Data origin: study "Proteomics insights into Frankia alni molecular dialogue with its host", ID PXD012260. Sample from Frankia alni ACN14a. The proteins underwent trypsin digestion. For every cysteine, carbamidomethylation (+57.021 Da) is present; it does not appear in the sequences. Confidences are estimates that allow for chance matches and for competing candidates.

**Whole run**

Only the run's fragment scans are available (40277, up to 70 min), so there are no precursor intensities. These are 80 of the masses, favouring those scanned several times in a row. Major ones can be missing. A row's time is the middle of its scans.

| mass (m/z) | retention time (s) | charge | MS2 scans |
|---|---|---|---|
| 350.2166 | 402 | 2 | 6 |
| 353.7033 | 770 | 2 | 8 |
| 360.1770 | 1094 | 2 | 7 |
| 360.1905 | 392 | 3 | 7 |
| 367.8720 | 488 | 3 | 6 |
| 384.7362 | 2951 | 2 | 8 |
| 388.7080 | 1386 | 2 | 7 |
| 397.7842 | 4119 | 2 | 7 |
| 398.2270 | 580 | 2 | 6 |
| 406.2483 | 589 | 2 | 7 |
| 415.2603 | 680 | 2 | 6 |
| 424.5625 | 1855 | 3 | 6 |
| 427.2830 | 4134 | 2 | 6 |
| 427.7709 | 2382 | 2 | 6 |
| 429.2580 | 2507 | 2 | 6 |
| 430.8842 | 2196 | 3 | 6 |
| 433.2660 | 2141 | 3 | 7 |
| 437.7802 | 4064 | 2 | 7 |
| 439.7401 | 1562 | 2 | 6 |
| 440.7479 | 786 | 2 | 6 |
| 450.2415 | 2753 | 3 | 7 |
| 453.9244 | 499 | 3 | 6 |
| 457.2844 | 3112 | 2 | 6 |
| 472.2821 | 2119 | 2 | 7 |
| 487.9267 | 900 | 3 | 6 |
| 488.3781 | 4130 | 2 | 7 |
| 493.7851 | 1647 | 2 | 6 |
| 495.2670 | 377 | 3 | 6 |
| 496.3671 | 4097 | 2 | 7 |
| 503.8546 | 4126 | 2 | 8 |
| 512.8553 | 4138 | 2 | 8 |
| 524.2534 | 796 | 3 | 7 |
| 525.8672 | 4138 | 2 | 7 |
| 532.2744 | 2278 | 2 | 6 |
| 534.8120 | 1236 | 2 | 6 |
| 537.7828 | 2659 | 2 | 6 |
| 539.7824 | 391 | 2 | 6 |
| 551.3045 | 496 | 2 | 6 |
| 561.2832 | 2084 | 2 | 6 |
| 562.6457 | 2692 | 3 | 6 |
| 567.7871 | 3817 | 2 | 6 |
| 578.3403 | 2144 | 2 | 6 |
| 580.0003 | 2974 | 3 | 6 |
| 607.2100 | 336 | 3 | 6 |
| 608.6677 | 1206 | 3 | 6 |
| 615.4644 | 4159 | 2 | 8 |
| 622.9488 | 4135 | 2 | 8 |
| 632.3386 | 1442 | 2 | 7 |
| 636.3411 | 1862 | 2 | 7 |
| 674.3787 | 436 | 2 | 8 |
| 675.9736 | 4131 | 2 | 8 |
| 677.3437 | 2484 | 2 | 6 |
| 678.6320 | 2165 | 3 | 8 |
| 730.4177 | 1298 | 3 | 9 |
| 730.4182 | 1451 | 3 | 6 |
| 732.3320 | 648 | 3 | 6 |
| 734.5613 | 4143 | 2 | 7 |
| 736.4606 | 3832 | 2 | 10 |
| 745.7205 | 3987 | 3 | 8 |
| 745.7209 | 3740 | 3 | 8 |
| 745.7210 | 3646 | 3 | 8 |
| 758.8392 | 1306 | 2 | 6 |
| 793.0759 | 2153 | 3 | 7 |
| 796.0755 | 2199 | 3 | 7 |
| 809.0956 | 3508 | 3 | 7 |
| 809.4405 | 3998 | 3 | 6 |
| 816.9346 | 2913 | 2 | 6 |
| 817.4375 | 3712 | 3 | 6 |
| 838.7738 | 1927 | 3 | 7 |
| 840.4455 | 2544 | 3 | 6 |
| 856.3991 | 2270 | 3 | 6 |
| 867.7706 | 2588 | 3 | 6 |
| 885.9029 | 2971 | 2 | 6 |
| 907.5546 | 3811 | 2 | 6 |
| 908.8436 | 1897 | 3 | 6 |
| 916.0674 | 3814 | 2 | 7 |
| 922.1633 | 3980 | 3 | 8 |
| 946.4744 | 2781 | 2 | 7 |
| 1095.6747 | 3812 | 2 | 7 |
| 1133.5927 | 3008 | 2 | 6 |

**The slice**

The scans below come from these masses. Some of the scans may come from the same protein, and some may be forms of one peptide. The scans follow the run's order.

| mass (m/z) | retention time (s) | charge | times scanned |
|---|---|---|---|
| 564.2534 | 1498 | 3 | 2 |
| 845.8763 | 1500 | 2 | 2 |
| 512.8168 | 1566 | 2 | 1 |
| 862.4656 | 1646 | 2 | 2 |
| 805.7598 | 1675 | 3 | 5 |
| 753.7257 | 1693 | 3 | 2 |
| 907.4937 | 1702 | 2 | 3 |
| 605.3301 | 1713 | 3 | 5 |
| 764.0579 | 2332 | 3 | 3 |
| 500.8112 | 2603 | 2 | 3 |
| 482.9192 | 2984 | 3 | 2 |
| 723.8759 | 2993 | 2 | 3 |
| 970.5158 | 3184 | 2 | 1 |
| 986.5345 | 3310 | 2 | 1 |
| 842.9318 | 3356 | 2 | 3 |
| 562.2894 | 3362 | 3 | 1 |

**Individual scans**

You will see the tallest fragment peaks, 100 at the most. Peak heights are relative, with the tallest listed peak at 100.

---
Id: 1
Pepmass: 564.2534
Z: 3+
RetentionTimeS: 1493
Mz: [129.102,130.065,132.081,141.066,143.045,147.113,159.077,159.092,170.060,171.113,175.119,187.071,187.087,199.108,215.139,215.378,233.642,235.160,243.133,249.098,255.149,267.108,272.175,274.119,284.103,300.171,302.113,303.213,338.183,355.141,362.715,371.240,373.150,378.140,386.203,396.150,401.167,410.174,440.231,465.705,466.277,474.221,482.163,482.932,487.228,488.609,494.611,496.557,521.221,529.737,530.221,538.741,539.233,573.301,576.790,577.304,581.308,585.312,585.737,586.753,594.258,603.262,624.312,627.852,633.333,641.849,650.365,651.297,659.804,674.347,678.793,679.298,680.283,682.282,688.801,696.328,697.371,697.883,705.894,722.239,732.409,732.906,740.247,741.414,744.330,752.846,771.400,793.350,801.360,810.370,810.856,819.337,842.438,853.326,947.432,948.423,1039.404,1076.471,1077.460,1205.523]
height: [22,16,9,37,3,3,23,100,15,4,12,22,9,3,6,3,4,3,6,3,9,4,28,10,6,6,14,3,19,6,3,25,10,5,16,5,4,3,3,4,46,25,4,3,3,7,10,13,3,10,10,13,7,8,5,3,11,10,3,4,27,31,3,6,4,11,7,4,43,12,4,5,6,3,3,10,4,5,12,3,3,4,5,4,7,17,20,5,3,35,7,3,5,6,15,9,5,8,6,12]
Peptide call: ADWIEEHNDDYRK
Est. probability: 99%
Fragment assignments: 147.11 is y1 +K; 303.21 is y2 +R; 466.28 is y3 +Y; 233.64 is y3²⁺; 581.31 is y4 +D; 696.33 is y5 +D; 810.37 is y6 +N; 947.43 is y7 +H; 474.22 is y7²⁺; 1076.47 is y8 +E; 538.74 is y8²⁺; 1205.52 is y9 +E; 603.26 is y9²⁺; 659.80 is y10²⁺ +I; 752.85 is y11²⁺ +W; 187.07 is b2 +AD; 373.15 is b3 +W; 129.10 is y1-H2O; 679.30 is y5-NH3; 793.35 is y6-NH3; 465.71 is y7-NH3²⁺; 529.74 is y8-H2O²⁺; 594.26 is y9-H2O²⁺; 651.30 is y10-NH3²⁺; 355.14 is b3-H2O; 159.08 is a2; 215.14 is internal-IE-CO; 243.13 is internal-IE; 249.10 is internal-EH-H2O; 267.11 is internal-EH; 272.18 is internal-WI-CO; 274.12 is internal-DW-CO; 300.17 is internal-WI; 302.11 is internal-DW; 378.14 is internal-EEH-H2O; 396.15 is internal-EEH; 482.16 is internal-HNDD; 159.09 is immonium W

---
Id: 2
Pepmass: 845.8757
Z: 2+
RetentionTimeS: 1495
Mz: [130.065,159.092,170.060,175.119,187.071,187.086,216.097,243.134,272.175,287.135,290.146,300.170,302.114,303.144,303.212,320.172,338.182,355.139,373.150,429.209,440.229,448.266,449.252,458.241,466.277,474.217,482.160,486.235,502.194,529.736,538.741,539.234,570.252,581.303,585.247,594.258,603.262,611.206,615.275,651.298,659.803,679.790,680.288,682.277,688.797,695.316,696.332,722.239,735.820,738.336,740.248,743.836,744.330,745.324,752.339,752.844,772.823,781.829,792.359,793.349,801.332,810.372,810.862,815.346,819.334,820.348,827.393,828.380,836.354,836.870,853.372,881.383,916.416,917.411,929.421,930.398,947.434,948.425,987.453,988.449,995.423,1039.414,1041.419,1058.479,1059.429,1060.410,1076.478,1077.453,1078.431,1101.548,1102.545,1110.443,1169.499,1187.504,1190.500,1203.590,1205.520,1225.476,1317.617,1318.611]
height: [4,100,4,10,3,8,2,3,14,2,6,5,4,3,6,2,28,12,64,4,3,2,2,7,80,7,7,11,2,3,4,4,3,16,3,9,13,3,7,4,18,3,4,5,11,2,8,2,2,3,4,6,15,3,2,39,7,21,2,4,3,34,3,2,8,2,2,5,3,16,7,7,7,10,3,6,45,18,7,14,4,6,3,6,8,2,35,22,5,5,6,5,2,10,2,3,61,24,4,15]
The same neutral mass as scan 1, in a different charge state and at about the same time. Shared peaks include scan 1's y7, y7²⁺, y8, y8²⁺, y9, y9²⁺, y10²⁺ and y11²⁺.
Peptide call: ADWIEEHNDDYRK
Est. probability: 99%
Fragment assignments: 303.21 is y2 +RK; 466.28 is y3 +Y; 581.30 is y4 +D; 696.33 is y5 +D; 810.37 is y6 +N; 947.43 is y7 +H; 474.22 is y7²⁺; 1076.48 is y8 +E; 538.74 is y8²⁺; 1205.52 is y9 +E; 603.26 is y9²⁺; 1318.61 is y10 +I; 659.80 is y10²⁺; 752.84 is y11²⁺ +W; 187.07 is b2 +AD; 373.15 is b3 +W; 486.24 is b4 +I; 615.28 is b5 +E; 881.38 is b7 +EH; 995.42 is b8 +N; 1110.44 is b9 +D; 1225.48 is b10 +D; 772.82 is b12²⁺ +YR; 448.27 is y3-H2O; 449.25 is y3-NH3; 792.36 is y6-H2O; 793.35 is y6-NH3; 929.42 is y7-H2O; 930.40 is y7-NH3; 529.74 is y8-H2O²⁺; 1187.50 is y9-H2O; 594.26 is y9-H2O²⁺; 651.30 is y10-NH3²⁺; 743.84 is y11-H2O²⁺; 355.14 is b3-H2O; 458.24 is a4; 836.87 is parent-H2O²⁺; 243.13 is internal-IE; 272.18 is internal-WI-CO; 300.17 is internal-WI; 302.11 is internal-DW; 320.17 is internal-YR; 482.16 is internal-HNDD; 159.09 is immonium W

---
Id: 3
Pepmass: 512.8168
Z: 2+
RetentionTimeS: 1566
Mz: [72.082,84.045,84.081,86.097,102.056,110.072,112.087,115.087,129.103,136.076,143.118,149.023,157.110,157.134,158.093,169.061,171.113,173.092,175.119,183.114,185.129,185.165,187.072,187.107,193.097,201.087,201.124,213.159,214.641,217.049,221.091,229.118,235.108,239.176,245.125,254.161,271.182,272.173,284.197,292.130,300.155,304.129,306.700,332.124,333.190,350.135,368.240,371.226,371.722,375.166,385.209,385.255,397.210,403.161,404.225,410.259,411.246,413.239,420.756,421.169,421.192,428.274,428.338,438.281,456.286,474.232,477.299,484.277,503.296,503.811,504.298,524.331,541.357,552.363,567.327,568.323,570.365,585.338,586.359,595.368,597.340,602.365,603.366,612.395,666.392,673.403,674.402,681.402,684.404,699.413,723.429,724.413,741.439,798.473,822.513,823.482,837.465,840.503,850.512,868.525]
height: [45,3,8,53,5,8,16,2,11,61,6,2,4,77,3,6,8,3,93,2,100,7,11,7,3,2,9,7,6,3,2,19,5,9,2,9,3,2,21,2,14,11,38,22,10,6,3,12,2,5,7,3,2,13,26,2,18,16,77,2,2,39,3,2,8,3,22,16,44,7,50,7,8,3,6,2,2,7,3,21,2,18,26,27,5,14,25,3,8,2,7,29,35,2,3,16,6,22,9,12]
Peptide call: ALVEAIPRR
Est. probability: 99%
Fragment assignments: 175.12 is y1 +R; 428.27 is y3 +PR; 541.36 is y4 +I; 271.18 is y4²⁺; 612.40 is y5 +A; 306.70 is y5²⁺; 741.44 is y6 +E; 371.23 is y6²⁺; 840.50 is y7 +V; 420.76 is y7²⁺; 477.30 is y8²⁺ +L; 185.13 is b2 +AL; 284.20 is b3 +V; 413.24 is b4 +E; 484.28 is b5 +A; 850.51 is b8 +IPR; 157.11 is y1-H2O; 158.09 is y1-NH3; 411.25 is y3-NH3; 524.33 is y4-NH3; 595.37 is y5-NH3; 723.43 is y6-H2O; 724.41 is y6-NH3; 823.48 is y7-NH3; 157.13 is a2; 503.81 is parent-H2O²⁺; 173.09 is internal-EA-CO; 185.17 is internal-LV-CO; 201.09 is internal-EA; 201.12 is internal-VE-CO; 213.16 is internal-LV; 229.12 is internal-VE; 254.16 is internal-PR; 300.16 is internal-VEA; 438.28 is internal-AIPR; 72.08 is immonium V; 84.05 is immonium E-H2O; 86.10 is immonium L/I; 102.06 is immonium E; 112.09 is immonium R-NH3
Probable co-eluting peptide: EGYAVVAASR (2+, m/z 511.77): 187.07 is b2; 333.19 is y3; 350.14 is b3; 404.23 is y4; 421.17 is b4; 503.30 is y5; 602.37 is y6; 673.40 is y7

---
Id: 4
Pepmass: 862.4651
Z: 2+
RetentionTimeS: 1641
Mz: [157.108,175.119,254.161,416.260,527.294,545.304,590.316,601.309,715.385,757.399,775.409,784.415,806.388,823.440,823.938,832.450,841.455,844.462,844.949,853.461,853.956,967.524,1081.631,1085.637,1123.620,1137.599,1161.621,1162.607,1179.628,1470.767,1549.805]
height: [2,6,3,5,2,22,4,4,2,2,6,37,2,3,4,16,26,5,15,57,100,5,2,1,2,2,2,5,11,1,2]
Peptide call: RPFAERPLPDEAVAR
Est. probability: 99%
Fragment assignments: 175.12 is y1 +R; 416.26 is y4 +AVA; 545.30 is y5 +E; 967.52 is y9; 1123.62 is y10 +R; 1470.77 is y13 +FAE; 784.42 is y14²⁺ +P; 254.16 is b2 +RP; 601.31 is b5 +FAE; 1179.63 is b10; 590.32 is b10²⁺; 1549.81 is b14; 775.41 is b14²⁺; 157.11 is y1-H2O; 527.29 is y5-H2O; 1161.62 is b10-H2O; 1162.61 is b10-NH3; 853.46 is parent-H2O²⁺; 853.96 is parent-NH3²⁺

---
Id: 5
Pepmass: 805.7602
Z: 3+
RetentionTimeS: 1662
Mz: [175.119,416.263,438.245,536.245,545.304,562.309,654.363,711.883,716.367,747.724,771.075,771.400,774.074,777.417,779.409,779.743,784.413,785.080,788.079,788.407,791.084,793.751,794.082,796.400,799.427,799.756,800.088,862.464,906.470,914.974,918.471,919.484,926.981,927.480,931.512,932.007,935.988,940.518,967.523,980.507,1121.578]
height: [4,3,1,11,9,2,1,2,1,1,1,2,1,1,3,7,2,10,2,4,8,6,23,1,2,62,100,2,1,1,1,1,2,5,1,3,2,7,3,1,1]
Against scan 4, this peptide measures about 691.34 Da heavier. Shared peaks include scan 4's y1, y4, y5, y9 and y14²⁺. Shifted by that mass, divided by the ion's charge: that scan's b10²⁺ to 935.99 (b15²⁺ here).
Peptide call: RYTDRRPFAERPLPDEAVAR
Est. probability: 90%
Fragment assignments: 175.12 is y1 +R; 416.26 is y4 +AVA; 545.30 is y5 +E; 967.52 is y9; 562.31 is y10²⁺ +R; 784.41 is y14²⁺; 862.46 is y15²⁺ +R; 940.52 is y16²⁺ +R; 536.25 is b4; 935.99 is b15²⁺; 931.51 is y16-H2O²⁺; 932.01 is y16-NH3²⁺; 1121.58 is y19-NH3²⁺; 927.48 is b7-H2O; 716.37 is b11-NH3²⁺; 926.98 is b15-H2O²⁺; 799.76 is parent-H2O³⁺; 800.09 is parent-NH3³⁺

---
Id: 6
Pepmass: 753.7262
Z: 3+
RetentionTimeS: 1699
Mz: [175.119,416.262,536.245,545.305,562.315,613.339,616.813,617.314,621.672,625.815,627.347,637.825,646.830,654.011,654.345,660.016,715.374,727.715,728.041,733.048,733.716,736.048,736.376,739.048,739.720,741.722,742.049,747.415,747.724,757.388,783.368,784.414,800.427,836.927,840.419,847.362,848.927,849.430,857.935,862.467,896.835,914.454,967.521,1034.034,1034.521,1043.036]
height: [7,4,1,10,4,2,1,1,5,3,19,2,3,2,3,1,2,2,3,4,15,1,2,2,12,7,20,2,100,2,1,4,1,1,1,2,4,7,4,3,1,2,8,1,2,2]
Compared with scan 5, the neutral mass is about 156.10 Da lighter. The peaks in common include that scan's y1, y4, y5, y9, y10²⁺, y14²⁺ and y15²⁺. Shifted by that mass, divided by the ion's charge: scan 5's b15²⁺ to 857.94 (b14²⁺ here).
Peptide call: YTDRRPFAERPLPDEAVAR
Est. probability: 99%
Fragment assignments: 175.12 is y1 +R; 416.26 is y4 +AVA; 545.31 is y5 +E; 757.39 is y7 +PD; 967.52 is y9 +PL; 562.32 is y10²⁺ +R; 784.41 is y14²⁺; 862.47 is y15²⁺ +R; 627.35 is y16³⁺ +R; 536.25 is b4; 646.83 is b10²⁺; 800.43 is b13²⁺ +PLP; 857.94 is b14²⁺ +D; 1043.04 is b18²⁺; 637.83 is b10-H2O²⁺; 848.93 is b14-H2O²⁺; 849.43 is b14-NH3²⁺; 1034.03 is b18-H2O²⁺; 1034.52 is b18-NH3²⁺; 747.72 is parent-H2O³⁺

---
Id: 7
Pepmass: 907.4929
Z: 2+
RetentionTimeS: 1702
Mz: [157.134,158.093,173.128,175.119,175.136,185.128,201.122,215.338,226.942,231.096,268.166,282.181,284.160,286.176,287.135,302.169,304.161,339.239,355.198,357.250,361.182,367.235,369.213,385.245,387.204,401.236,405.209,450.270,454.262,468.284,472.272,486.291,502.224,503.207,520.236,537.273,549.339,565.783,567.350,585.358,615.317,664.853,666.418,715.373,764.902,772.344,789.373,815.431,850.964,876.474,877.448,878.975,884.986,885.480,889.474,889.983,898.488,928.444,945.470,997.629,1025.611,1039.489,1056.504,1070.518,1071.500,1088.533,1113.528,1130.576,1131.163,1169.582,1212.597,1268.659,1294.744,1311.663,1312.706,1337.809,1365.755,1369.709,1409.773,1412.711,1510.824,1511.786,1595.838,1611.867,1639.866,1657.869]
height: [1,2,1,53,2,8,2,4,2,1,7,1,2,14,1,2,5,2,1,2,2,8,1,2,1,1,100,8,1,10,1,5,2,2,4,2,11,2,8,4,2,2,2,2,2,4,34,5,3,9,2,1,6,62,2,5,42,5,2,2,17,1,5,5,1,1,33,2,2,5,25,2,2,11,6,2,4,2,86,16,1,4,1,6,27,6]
Peptide call: LATVTVVGQRPATDTER
Est. probability: 99%
Fragment assignments: 175.12 is y1 +R; 304.16 is y2 +E; 405.21 is y3 +T; 520.24 is y4 +D; 789.37 is y7 +PAT; 945.47 is y8 +R; 537.27 is y9²⁺ +Q; 565.78 is y10²⁺ +G; 615.32 is y11²⁺ +V; 664.85 is y12²⁺ +V; 715.37 is y13²⁺ +T; 764.90 is y14²⁺ +V; 815.43 is y15²⁺ +T; 185.13 is b2 +LA; 286.18 is b3 +T; 385.25 is b4 +V; 486.29 is b5 +T; 585.36 is b6 +V; 1025.61 is b10; 1294.74 is b13 +PAT; 1409.77 is b14 +D; 1510.82 is b15 +T; 1639.87 is b16 +E; 158.09 is y1-NH3; 287.14 is y2-NH3; 502.22 is y4-H2O; 503.21 is y4-NH3; 772.34 is y7-NH3; 928.44 is y8-NH3; 1056.50 is y9-NH3; 1113.53 is y10-NH3; 1212.60 is y11-NH3; 1311.66 is y12-NH3; 1412.71 is y13-NH3; 1511.79 is y14-NH3; 268.17 is b3-H2O; 367.24 is b4-H2O; 468.28 is b5-H2O; 567.35 is b6-H2O; 666.42 is b7-H2O; 157.13 is a2; 357.25 is a4; 1611.87 is a16; 898.49 is parent-H2O²⁺; 173.13 is internal-TV-CO; 201.12 is internal-TV; 231.10 is internal-TE; 284.16 is internal-TVT-H2O; 302.17 is internal-TVT

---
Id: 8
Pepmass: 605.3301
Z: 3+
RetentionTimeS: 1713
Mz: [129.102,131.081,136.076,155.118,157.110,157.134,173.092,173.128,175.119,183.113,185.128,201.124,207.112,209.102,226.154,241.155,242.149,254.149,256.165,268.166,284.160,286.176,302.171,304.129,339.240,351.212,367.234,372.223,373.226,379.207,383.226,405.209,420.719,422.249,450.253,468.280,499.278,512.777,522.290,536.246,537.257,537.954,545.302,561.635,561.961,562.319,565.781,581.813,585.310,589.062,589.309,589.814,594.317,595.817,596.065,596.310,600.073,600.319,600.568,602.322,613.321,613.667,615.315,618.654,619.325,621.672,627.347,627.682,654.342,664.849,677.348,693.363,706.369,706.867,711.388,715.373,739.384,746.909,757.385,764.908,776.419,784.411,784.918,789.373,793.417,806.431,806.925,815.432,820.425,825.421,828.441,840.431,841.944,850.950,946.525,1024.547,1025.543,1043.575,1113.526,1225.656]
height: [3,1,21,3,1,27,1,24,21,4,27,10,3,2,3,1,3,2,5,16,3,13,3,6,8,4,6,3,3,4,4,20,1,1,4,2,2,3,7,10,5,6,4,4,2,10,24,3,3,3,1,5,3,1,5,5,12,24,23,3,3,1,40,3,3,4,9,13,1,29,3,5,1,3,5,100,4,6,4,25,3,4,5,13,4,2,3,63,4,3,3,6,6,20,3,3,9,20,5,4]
Same neutral mass as scan 7, in a different charge state and at about the same time. The peaks in common include that scan's y3, y7, y10²⁺, y11²⁺, y12²⁺, y13²⁺, y14²⁺ and y15²⁺.
Peptide call: LATVTVVGQRPATDTER
Est. probability: 99%
Fragment assignments: 175.12 is y1 +R; 405.21 is y3 +TE; 789.37 is y7; 565.78 is y10²⁺ +GQR; 615.32 is y11²⁺ +V; 664.85 is y12²⁺ +V; 715.37 is y13²⁺ +T; 764.91 is y14²⁺ +V; 815.43 is y15²⁺ +T; 850.95 is y16²⁺ +A; 185.13 is b2 +LA; 286.18 is b3 +T; 157.11 is y1-H2O; 1113.53 is y10-NH3; 706.37 is y13-H2O²⁺; 706.87 is y13-NH3²⁺; 806.43 is y15-H2O²⁺; 806.93 is y15-NH3²⁺; 841.94 is y16-H2O²⁺; 268.17 is b3-H2O; 367.23 is b4-H2O; 468.28 is b5-H2O; 746.91 is b15-H2O²⁺; 157.13 is a2; 173.09 is internal-AT; 173.13 is internal-TV-CO; 183.11 is internal-TV-H2O; 201.12 is internal-TV; 256.17 is internal-VVG; 284.16 is internal-TVT-H2O; 302.17 is internal-TVT

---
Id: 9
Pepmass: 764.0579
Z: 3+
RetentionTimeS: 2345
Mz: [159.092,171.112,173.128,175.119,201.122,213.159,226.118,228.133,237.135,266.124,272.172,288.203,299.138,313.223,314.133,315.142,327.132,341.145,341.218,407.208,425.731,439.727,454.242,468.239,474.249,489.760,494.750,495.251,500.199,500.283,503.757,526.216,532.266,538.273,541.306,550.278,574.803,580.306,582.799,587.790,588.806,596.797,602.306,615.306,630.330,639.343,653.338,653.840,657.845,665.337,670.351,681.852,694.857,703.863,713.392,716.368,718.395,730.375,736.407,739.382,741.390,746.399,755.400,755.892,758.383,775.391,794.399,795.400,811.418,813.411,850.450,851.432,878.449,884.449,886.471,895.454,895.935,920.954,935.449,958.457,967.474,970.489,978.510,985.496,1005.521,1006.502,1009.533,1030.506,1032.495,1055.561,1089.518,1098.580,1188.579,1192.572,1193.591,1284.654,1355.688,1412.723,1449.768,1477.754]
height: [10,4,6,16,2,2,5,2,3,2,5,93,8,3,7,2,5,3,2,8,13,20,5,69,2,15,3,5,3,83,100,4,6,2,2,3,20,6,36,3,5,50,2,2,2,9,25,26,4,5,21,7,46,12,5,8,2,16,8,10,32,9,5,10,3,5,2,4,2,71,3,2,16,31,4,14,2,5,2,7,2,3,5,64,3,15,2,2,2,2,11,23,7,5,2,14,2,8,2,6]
Peptide call: LREAAEAHGAWLTAPTDPDLR
Est. probability: 99%
Fragment assignments: 175.12 is y1 +R; 288.20 is y2 +L; 500.28 is y4 +PD; 615.31 is y5 +D; 813.41 is y7 +PT; 407.21 is y7²⁺; 884.45 is y8 +A; 985.50 is y9 +T; 1098.58 is y10 +L; 1284.65 is y11 +W; 1355.69 is y12 +A; 1412.72 is y13 +G; 775.39 is y14²⁺ +H; 541.31 is b5; 670.35 is b6 +E; 741.39 is b7 +A; 878.45 is b8 +H; 439.73 is b8²⁺; 468.24 is b9²⁺ +G; 1006.50 is b10 +A; 503.76 is b10²⁺; 596.80 is b11²⁺ +W; 653.34 is b12²⁺ +L; 703.86 is b13²⁺ +T; 1477.75 is b14 +A; 739.38 is b14²⁺; 795.40 is y7-H2O; 494.75 is b10-H2O²⁺; 587.79 is b11-H2O²⁺; 694.86 is b13-H2O²⁺; 730.38 is b14-H2O²⁺; 713.39 is a7; 850.45 is a8; 978.51 is a10; 1449.77 is a14; 758.38 is parent-NH3³⁺; 266.12 is internal-AHG; 314.13 is internal-PTD; 526.22 is internal-PTDPD; 159.09 is immonium W; 653.84 is b12²⁺+i

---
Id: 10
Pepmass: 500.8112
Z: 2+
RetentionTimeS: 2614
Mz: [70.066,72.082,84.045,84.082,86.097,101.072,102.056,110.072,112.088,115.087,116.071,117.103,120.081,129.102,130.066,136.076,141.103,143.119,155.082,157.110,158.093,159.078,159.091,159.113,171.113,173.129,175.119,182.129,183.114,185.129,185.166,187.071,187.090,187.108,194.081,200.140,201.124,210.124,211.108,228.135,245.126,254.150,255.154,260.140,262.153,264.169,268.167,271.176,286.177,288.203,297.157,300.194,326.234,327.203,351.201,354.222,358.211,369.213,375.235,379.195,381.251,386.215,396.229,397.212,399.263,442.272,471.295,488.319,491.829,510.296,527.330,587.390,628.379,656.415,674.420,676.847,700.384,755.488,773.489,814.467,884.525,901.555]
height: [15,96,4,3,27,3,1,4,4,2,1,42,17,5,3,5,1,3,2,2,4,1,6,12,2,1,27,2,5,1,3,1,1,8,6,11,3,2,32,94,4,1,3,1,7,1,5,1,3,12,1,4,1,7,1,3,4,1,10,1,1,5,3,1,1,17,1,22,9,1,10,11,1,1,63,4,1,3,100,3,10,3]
Peptide call: VQVSVLLSR
Est. probability: 99%
Fragment assignments: 175.12 is y1 +R; 262.15 is y2 +S; 375.24 is y3 +L; 488.32 is y4 +L; 587.39 is y5 +V; 674.42 is y6 +S; 773.49 is y7 +V; 901.56 is y8 +Q; 228.14 is b2 +VQ; 327.20 is b3 +V; 157.11 is y1-H2O; 158.09 is y1-NH3; 245.13 is y2-NH3; 358.21 is y3-NH3; 471.30 is y4-NH3; 656.42 is y6-H2O; 884.53 is y8-NH3; 442.27 is y8-H2O²⁺; 210.12 is b2-H2O; 211.11 is b2-NH3; 396.23 is b4-H2O; 397.21 is b4-NH3; 200.14 is a2; 159.11 is internal-VS-CO; 173.13 is internal-LS-CO; 183.11 is internal-LS-H2O; 187.11 is internal-VS; 201.12 is internal-LS; 268.17 is internal-VSV-H2O; 286.18 is internal-VSV; 300.19 is internal-SVL; 399.26 is internal-VSVL; 72.08 is immonium V; 84.05 is immonium Q-NH3; 86.10 is immonium L/I; 101.07 is immonium Q; 112.09 is immonium R-NH3

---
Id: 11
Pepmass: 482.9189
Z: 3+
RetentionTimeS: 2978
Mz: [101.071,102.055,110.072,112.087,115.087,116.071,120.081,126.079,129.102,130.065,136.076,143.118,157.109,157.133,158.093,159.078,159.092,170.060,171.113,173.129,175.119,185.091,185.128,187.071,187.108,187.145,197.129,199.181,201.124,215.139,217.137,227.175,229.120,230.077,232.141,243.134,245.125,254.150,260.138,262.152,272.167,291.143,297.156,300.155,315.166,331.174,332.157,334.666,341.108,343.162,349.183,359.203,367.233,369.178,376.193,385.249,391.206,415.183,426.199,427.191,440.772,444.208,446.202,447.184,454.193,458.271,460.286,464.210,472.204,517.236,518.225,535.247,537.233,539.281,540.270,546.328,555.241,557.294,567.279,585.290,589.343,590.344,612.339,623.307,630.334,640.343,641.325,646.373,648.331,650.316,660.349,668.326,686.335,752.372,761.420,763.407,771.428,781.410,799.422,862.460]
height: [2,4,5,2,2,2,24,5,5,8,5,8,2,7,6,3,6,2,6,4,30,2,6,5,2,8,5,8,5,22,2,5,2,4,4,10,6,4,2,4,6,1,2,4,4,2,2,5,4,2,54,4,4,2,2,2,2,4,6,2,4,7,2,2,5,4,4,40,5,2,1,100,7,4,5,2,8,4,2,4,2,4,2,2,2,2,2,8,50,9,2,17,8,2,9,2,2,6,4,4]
Peptide call: LEGDGLTLIADSSR
Est. probability: 99%
Fragment assignments: 175.12 is y1 +R; 262.15 is y2 +S; 349.18 is y3 +S; 464.21 is y4 +D; 535.25 is y5 +A; 648.33 is y6 +I; 761.42 is y7 +L; 862.46 is y8 +T; 243.13 is b2 +LE; 300.16 is b3 +G; 415.18 is b4 +D; 472.20 is b5 +G; 585.29 is b6 +L; 686.34 is b7 +T; 799.42 is b8 +L; 157.11 is y1-H2O; 158.09 is y1-NH3; 245.13 is y2-NH3; 331.17 is y3-H2O; 332.16 is y3-NH3; 446.20 is y4-H2O; 447.18 is y4-NH3; 517.24 is y5-H2O; 518.23 is y5-NH3; 454.19 is b5-H2O; 567.28 is b6-H2O; 668.33 is b7-H2O; 781.41 is b8-H2O; 215.14 is a2; 444.21 is a5; 557.29 is a6; 771.43 is a8; 143.12 is internal-GL-CO; 157.13 is internal-IA-CO; 159.08 is internal-EG-CO; 171.11 is internal-GL; 185.13 is internal-IA; 187.07 is internal-EG; 199.18 is internal-LI-CO; 227.18 is internal-LI; 230.08 is internal-GDG; 343.16 is internal-GDGL; 102.06 is immonium E; 112.09 is immonium R-NH3

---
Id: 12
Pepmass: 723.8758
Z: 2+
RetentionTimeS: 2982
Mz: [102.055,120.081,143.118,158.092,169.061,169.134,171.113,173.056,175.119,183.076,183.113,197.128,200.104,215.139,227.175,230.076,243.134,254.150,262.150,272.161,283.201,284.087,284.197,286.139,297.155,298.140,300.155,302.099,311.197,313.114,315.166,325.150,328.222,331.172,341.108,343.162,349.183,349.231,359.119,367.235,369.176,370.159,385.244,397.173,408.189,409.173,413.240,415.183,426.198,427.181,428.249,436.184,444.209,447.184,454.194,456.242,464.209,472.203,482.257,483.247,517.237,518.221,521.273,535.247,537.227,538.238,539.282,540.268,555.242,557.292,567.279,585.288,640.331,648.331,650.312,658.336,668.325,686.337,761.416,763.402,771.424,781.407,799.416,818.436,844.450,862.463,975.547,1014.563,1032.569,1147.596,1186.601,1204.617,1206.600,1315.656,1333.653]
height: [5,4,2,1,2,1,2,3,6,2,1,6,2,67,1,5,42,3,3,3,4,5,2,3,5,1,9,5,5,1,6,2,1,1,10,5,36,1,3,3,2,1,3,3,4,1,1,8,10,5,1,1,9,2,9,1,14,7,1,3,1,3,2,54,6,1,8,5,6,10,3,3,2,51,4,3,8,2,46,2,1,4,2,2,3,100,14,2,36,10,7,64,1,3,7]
The same neutral mass as scan 11, at another charge and at about the same time. Recurring here: that scan's y1, y2, y3, y4, y5, y6, y7 and y8.
Peptide call: LEGDGLTLIADSSR
Est. probability: 99%
Fragment assignments: 175.12 is y1 +R; 262.15 is y2 +S; 349.18 is y3 +S; 464.21 is y4 +D; 535.25 is y5 +A; 648.33 is y6 +I; 761.42 is y7 +L; 862.46 is y8 +T; 975.55 is y9 +L; 1032.57 is y10 +G; 1147.60 is y11 +D; 1204.62 is y12 +G; 1333.65 is y13 +E; 243.13 is b2 +LE; 300.16 is b3 +G; 415.18 is b4 +D; 472.20 is b5 +G; 585.29 is b6 +L; 686.34 is b7 +T; 799.42 is b8 +L; 158.09 is y1-NH3; 331.17 is y3-H2O; 447.18 is y4-NH3; 517.24 is y5-H2O; 518.22 is y5-NH3; 844.45 is y8-H2O; 1014.56 is y10-H2O; 1186.60 is y12-H2O; 1315.66 is y13-H2O; 397.17 is b4-H2O; 454.19 is b5-H2O; 567.28 is b6-H2O; 668.33 is b7-H2O; 781.41 is b8-H2O; 215.14 is a2; 272.16 is a3; 444.21 is a5; 557.29 is a6; 771.42 is a8; 143.12 is internal-GL-CO; 171.11 is internal-GL; 173.06 is internal-GD; 227.18 is internal-LI; 230.08 is internal-GDG; 284.09 is internal-EGD-H2O; 286.14 is internal-DGL; 302.10 is internal-EGD; 328.22 is internal-LTL; 343.16 is internal-GDGL; 359.12 is internal-EGDG; 385.24 is internal-GLTL; 413.24 is internal-LIAD; 102.06 is immonium E

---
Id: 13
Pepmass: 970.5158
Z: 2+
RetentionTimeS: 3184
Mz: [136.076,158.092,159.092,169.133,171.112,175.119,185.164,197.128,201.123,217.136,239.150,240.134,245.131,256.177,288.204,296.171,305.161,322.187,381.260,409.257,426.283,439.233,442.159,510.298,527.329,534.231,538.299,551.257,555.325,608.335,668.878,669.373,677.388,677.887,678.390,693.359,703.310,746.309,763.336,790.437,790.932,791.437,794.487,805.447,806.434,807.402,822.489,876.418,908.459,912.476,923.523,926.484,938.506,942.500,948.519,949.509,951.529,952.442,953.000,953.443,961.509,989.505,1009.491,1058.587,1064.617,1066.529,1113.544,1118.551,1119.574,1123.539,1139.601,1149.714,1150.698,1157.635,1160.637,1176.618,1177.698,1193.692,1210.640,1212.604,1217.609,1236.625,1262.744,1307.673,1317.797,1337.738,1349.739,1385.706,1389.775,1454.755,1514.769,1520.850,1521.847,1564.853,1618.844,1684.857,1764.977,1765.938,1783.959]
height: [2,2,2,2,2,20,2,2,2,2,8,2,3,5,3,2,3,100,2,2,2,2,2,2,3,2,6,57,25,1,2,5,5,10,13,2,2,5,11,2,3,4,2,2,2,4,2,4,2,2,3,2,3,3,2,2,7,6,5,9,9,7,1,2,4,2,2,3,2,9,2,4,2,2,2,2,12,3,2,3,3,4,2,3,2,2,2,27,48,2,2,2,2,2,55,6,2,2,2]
Peptide call: VRGLEPAVELLPDGGDFR
Est. probability: 99%
Fragment assignments: 175.12 is y1 +R; 322.19 is y2 +F; 551.26 is y5 +GGD; 763.34 is y7 +PD; 876.42 is y8 +L; 989.51 is y9 +L; 1118.55 is y10 +E; 1217.61 is y11 +V; 1385.71 is y13 +PA; 693.36 is y13²⁺; 1684.86 is y16 +GLE; 256.18 is b2 +VR; 426.28 is b4 +GL; 555.33 is b5 +E; 822.49 is b8 +PAV; 951.53 is b9 +E; 1064.62 is b10 +L; 1177.70 is b11 +L; 1389.78 is b13 +PD; 1618.84 is b16 +GGD; 158.09 is y1-NH3; 305.16 is y2-NH3; 534.23 is y5-NH3; 746.31 is y7-NH3; 912.48 is y17-NH3²⁺; 239.15 is b2-NH3; 296.17 is b3-NH3; 409.26 is b4-NH3; 538.30 is b5-NH3; 527.33 is a5; 794.49 is a8; 961.51 is parent-H2O²⁺; 442.16 is internal-PDGGD
Probable co-eluting peptide: VADEAFALGGTTPGDSYLR (2+, m/z 970.47): 171.11 is b2; 288.20 is y2; 807.40 is y7; 1009.49 is y9; 1123.54 is y11; 1236.63 is y12

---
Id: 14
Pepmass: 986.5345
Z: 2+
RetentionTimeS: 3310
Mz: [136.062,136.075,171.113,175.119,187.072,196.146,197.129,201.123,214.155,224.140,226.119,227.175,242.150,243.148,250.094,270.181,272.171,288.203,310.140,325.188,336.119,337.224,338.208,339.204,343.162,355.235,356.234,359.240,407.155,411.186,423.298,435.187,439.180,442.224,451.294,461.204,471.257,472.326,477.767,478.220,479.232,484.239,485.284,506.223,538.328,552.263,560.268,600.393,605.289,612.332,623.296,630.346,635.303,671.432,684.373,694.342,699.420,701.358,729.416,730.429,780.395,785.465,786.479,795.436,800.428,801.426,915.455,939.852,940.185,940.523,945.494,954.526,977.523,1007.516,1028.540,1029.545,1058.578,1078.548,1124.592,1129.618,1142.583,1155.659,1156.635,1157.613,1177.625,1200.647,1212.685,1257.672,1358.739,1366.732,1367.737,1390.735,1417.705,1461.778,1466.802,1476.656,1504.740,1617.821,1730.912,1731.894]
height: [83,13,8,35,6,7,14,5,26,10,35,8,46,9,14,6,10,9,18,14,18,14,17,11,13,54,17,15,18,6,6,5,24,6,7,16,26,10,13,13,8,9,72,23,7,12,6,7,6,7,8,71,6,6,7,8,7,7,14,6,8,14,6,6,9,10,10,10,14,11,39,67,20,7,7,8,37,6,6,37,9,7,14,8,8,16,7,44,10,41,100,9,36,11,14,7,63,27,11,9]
Peptide call: QLLLSCGAALCNAQLALR
Est. probability: 90%
Fragment assignments: 175.12 is y1 +R; 288.20 is y2 +L; 359.24 is y3 +A; 472.33 is y4 +L; 785.47 is y7 +NAQ; 945.49 is y8 +C; 1058.58 is y9 +L; 1129.62 is y10 +A; 1200.65 is y11 +A; 1257.67 is y12 +G; 1417.71 is y13 +C; 1504.74 is y14 +S; 1617.82 is y15 +L; 1730.91 is y16 +L; 242.15 is b2 +QL; 355.24 is b3 +L; 224.14 is b2-H2O; 337.22 is b3-H2O; 338.21 is b3-NH3; 451.29 is b4-NH3; 538.33 is b5-NH3; 214.16 is a2; 977.52 is parent-H2O²⁺
Probable co-eluting peptide: YGDAVVPLQLDVTDPAAAR (2+, m/z 986.01): 336.12 is b3; 407.16 is b4; 485.28 is y5; 506.22 is b5; 605.29 is b6; 701.36 is y7; 800.43 is y8; 915.46 is y9; 1028.54 is y10; 1366.73 is y13

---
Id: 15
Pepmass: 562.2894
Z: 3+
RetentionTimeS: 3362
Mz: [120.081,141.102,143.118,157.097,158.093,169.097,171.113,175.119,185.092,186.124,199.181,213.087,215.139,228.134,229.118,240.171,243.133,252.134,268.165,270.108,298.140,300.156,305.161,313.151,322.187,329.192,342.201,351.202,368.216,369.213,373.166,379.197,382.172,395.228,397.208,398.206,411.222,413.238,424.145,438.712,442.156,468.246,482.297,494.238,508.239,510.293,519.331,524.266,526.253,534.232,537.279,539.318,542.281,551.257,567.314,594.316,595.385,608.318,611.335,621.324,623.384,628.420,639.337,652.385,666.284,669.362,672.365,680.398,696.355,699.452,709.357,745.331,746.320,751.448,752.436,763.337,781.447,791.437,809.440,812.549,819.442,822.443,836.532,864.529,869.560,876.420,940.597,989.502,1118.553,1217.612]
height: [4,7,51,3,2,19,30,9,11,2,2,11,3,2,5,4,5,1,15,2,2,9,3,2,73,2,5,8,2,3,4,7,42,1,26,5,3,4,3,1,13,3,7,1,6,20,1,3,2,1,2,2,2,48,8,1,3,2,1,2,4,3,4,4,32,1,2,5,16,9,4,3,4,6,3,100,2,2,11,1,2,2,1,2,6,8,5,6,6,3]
Relative to scan 13, the neutral mass is about 255.17 Da lighter. Shared peaks include that scan's y1, y2, y5, y7, y8, y9, y10 and y11. Moved by the same mass: that scan's b4 to 171.11 (b2 here), b5 to 300.16 (b3 here), b8 to 567.31 (b6 here), b9 to 696.36 (b7 here), b10 to 809.44 (b8 here).
Peptide call: GLEPAVELLPDGGDFR
Est. probability: 99%
Fragment assignments: 175.12 is y1 +R; 322.19 is y2 +F; 494.24 is y4 +GD; 551.26 is y5 +G; 666.28 is y6 +D; 763.34 is y7 +P; 382.17 is y7²⁺; 876.42 is y8 +L; 438.71 is y8²⁺; 989.50 is y9 +L; 1118.55 is y10 +E; 1217.61 is y11 +V; 171.11 is b2 +GL; 300.16 is b3 +E; 397.21 is b4 +P; 468.25 is b5 +A; 567.31 is b6 +V; 696.36 is b7 +E; 809.44 is b8 +L; 158.09 is y1-NH3; 305.16 is y2-NH3; 534.23 is y5-NH3; 745.33 is y7-H2O; 373.17 is y7-H2O²⁺; 379.20 is b4-H2O; 791.44 is b8-H2O; 143.12 is a2; 369.21 is a4; 539.32 is a6; 781.45 is a8; 141.10 is internal-PA-CO; 169.10 is internal-PA; 185.09 is internal-PD-CO; 213.09 is internal-PD; 215.14 is internal-LE-CO; 229.12 is internal-VE; 243.13 is internal-LE; 268.17 is internal-PAV; 270.11 is internal-PDG; 298.14 is internal-EPA; 342.20 is internal-VEL; 411.22 is internal-LEPA; 413.24 is internal-AVEL; 442.16 is internal-PDGGD; 510.29 is internal-PAVEL; 120.08 is immonium F
Probable co-eluting peptide: DRIAPVVILTAFSQR (3+, m/z 562.66): 537.28 is y4; 608.32 is y5; 751.45 is b7; 822.44 is y7; 864.53 is b8

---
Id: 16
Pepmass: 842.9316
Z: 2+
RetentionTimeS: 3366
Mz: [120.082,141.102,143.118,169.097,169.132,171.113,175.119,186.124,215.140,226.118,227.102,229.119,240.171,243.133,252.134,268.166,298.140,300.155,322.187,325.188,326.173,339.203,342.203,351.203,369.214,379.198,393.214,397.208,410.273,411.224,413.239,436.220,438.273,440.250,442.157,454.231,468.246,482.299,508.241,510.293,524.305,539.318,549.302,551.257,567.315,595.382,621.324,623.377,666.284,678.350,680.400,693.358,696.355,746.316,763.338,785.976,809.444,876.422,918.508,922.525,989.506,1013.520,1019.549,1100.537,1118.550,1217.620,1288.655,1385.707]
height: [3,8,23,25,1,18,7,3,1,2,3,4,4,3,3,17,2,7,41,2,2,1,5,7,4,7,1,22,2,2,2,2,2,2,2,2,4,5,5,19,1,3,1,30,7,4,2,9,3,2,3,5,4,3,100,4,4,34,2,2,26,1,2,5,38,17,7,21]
Same neutral mass as scan 15, in a different charge state and at about the same time. Shared peaks include that scan's y2, y5, y6, y7, y8, y9, y10 and y11.
Peptide call: GLEPAVELLPDGGDFR
Est. probability: 99%
Fragment assignments: 175.12 is y1 +R; 322.19 is y2 +F; 551.26 is y5 +GGD; 666.28 is y6 +D; 763.34 is y7 +P; 876.42 is y8 +L; 989.51 is y9 +L; 1118.55 is y10 +E; 1217.62 is y11 +V; 1288.66 is y12 +A; 1385.71 is y13 +P; 693.36 is y13²⁺; 171.11 is b2 +GL; 300.16 is b3 +E; 397.21 is b4 +P; 468.25 is b5 +A; 567.32 is b6 +V; 696.36 is b7 +E; 809.44 is b8 +L; 922.53 is b9 +L; 746.32 is y7-NH3; 1100.54 is y10-H2O; 379.20 is b4-H2O; 549.30 is b6-H2O; 678.35 is b7-H2O; 143.12 is a2; 369.21 is a4; 440.25 is a5; 539.32 is a6; 141.10 is internal-PA-CO; 169.10 is internal-PA; 215.14 is internal-LE-CO; 227.10 is internal-EP; 229.12 is internal-VE; 243.13 is internal-LE; 268.17 is internal-PAV; 298.14 is internal-EPA; 326.17 is internal-LPD; 342.20 is internal-VEL; 411.22 is internal-LEPA; 413.24 is internal-AVEL; 442.16 is internal-PDGGD; 510.29 is internal-PAVEL; 623.38 is internal-PAVELL; 120.08 is immonium F

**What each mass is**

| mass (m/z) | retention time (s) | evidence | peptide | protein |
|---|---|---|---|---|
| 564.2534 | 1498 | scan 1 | ADWIEEHNDDYRK | Nitroreductase domain-containing protein (Q0RQD4) |
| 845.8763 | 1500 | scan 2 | ADWIEEHNDDYRK | Nitroreductase domain-containing protein (Q0RQD4) |
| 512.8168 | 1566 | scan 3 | ALVEAIPRR | Nitroreductase domain-containing protein (Q0RQD4) |
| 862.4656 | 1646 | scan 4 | RPFAERPLPDEAVAR | Nitroreductase domain-containing protein (Q0RQD4) |
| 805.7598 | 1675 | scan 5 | RYTDRRPFAERPLPDEAVAR | Nitroreductase domain-containing protein (Q0RQD4) |
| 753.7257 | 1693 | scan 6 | YTDRRPFAERPLPDEAVAR | Nitroreductase domain-containing protein (Q0RQD4) |
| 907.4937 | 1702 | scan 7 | LATVTVVGQRPATDTER | Nitroreductase domain-containing protein (Q0RQD4) |
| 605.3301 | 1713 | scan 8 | LATVTVVGQRPATDTER | Nitroreductase domain-containing protein (Q0RQD4) |
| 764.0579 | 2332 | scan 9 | LREAAEAHGAWLTAPTDPDLR | Nitroreductase domain-containing protein (Q0RQD4) |
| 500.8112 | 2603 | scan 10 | VQVSVLLSR | Nitroreductase domain-containing protein (Q0RQD4) |
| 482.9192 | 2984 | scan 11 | LEGDGLTLIADSSR | Nitroreductase domain-containing protein (Q0RQD4) |
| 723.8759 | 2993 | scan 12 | LEGDGLTLIADSSR | Nitroreductase domain-containing protein (Q0RQD4) |
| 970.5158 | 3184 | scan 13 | VRGLEPAVELLPDGGDFR | Nitroreductase domain-containing protein (Q0RQD4) |
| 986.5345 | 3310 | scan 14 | QLLLSCGAALCNAQLALR | Nitroreductase domain-containing protein (Q0RQD4) |
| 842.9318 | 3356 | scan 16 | GLEPAVELLPDGGDFR | Nitroreductase domain-containing protein (Q0RQD4) |
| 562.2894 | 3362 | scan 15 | GLEPAVELLPDGGDFR | Nitroreductase domain-containing protein (Q0RQD4) |

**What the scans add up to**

- Scans 1, 2, 3, 4, 5, 6, 7, 8, 9, 10, 11, 12, 13, 14, 15 and 16: 12 peptides of Nitroreductase domain-containing protein (FRAAL1586, Q0RQD4). These scans cover residues 21-34, 45-80 and 84-171 of its 324 residues.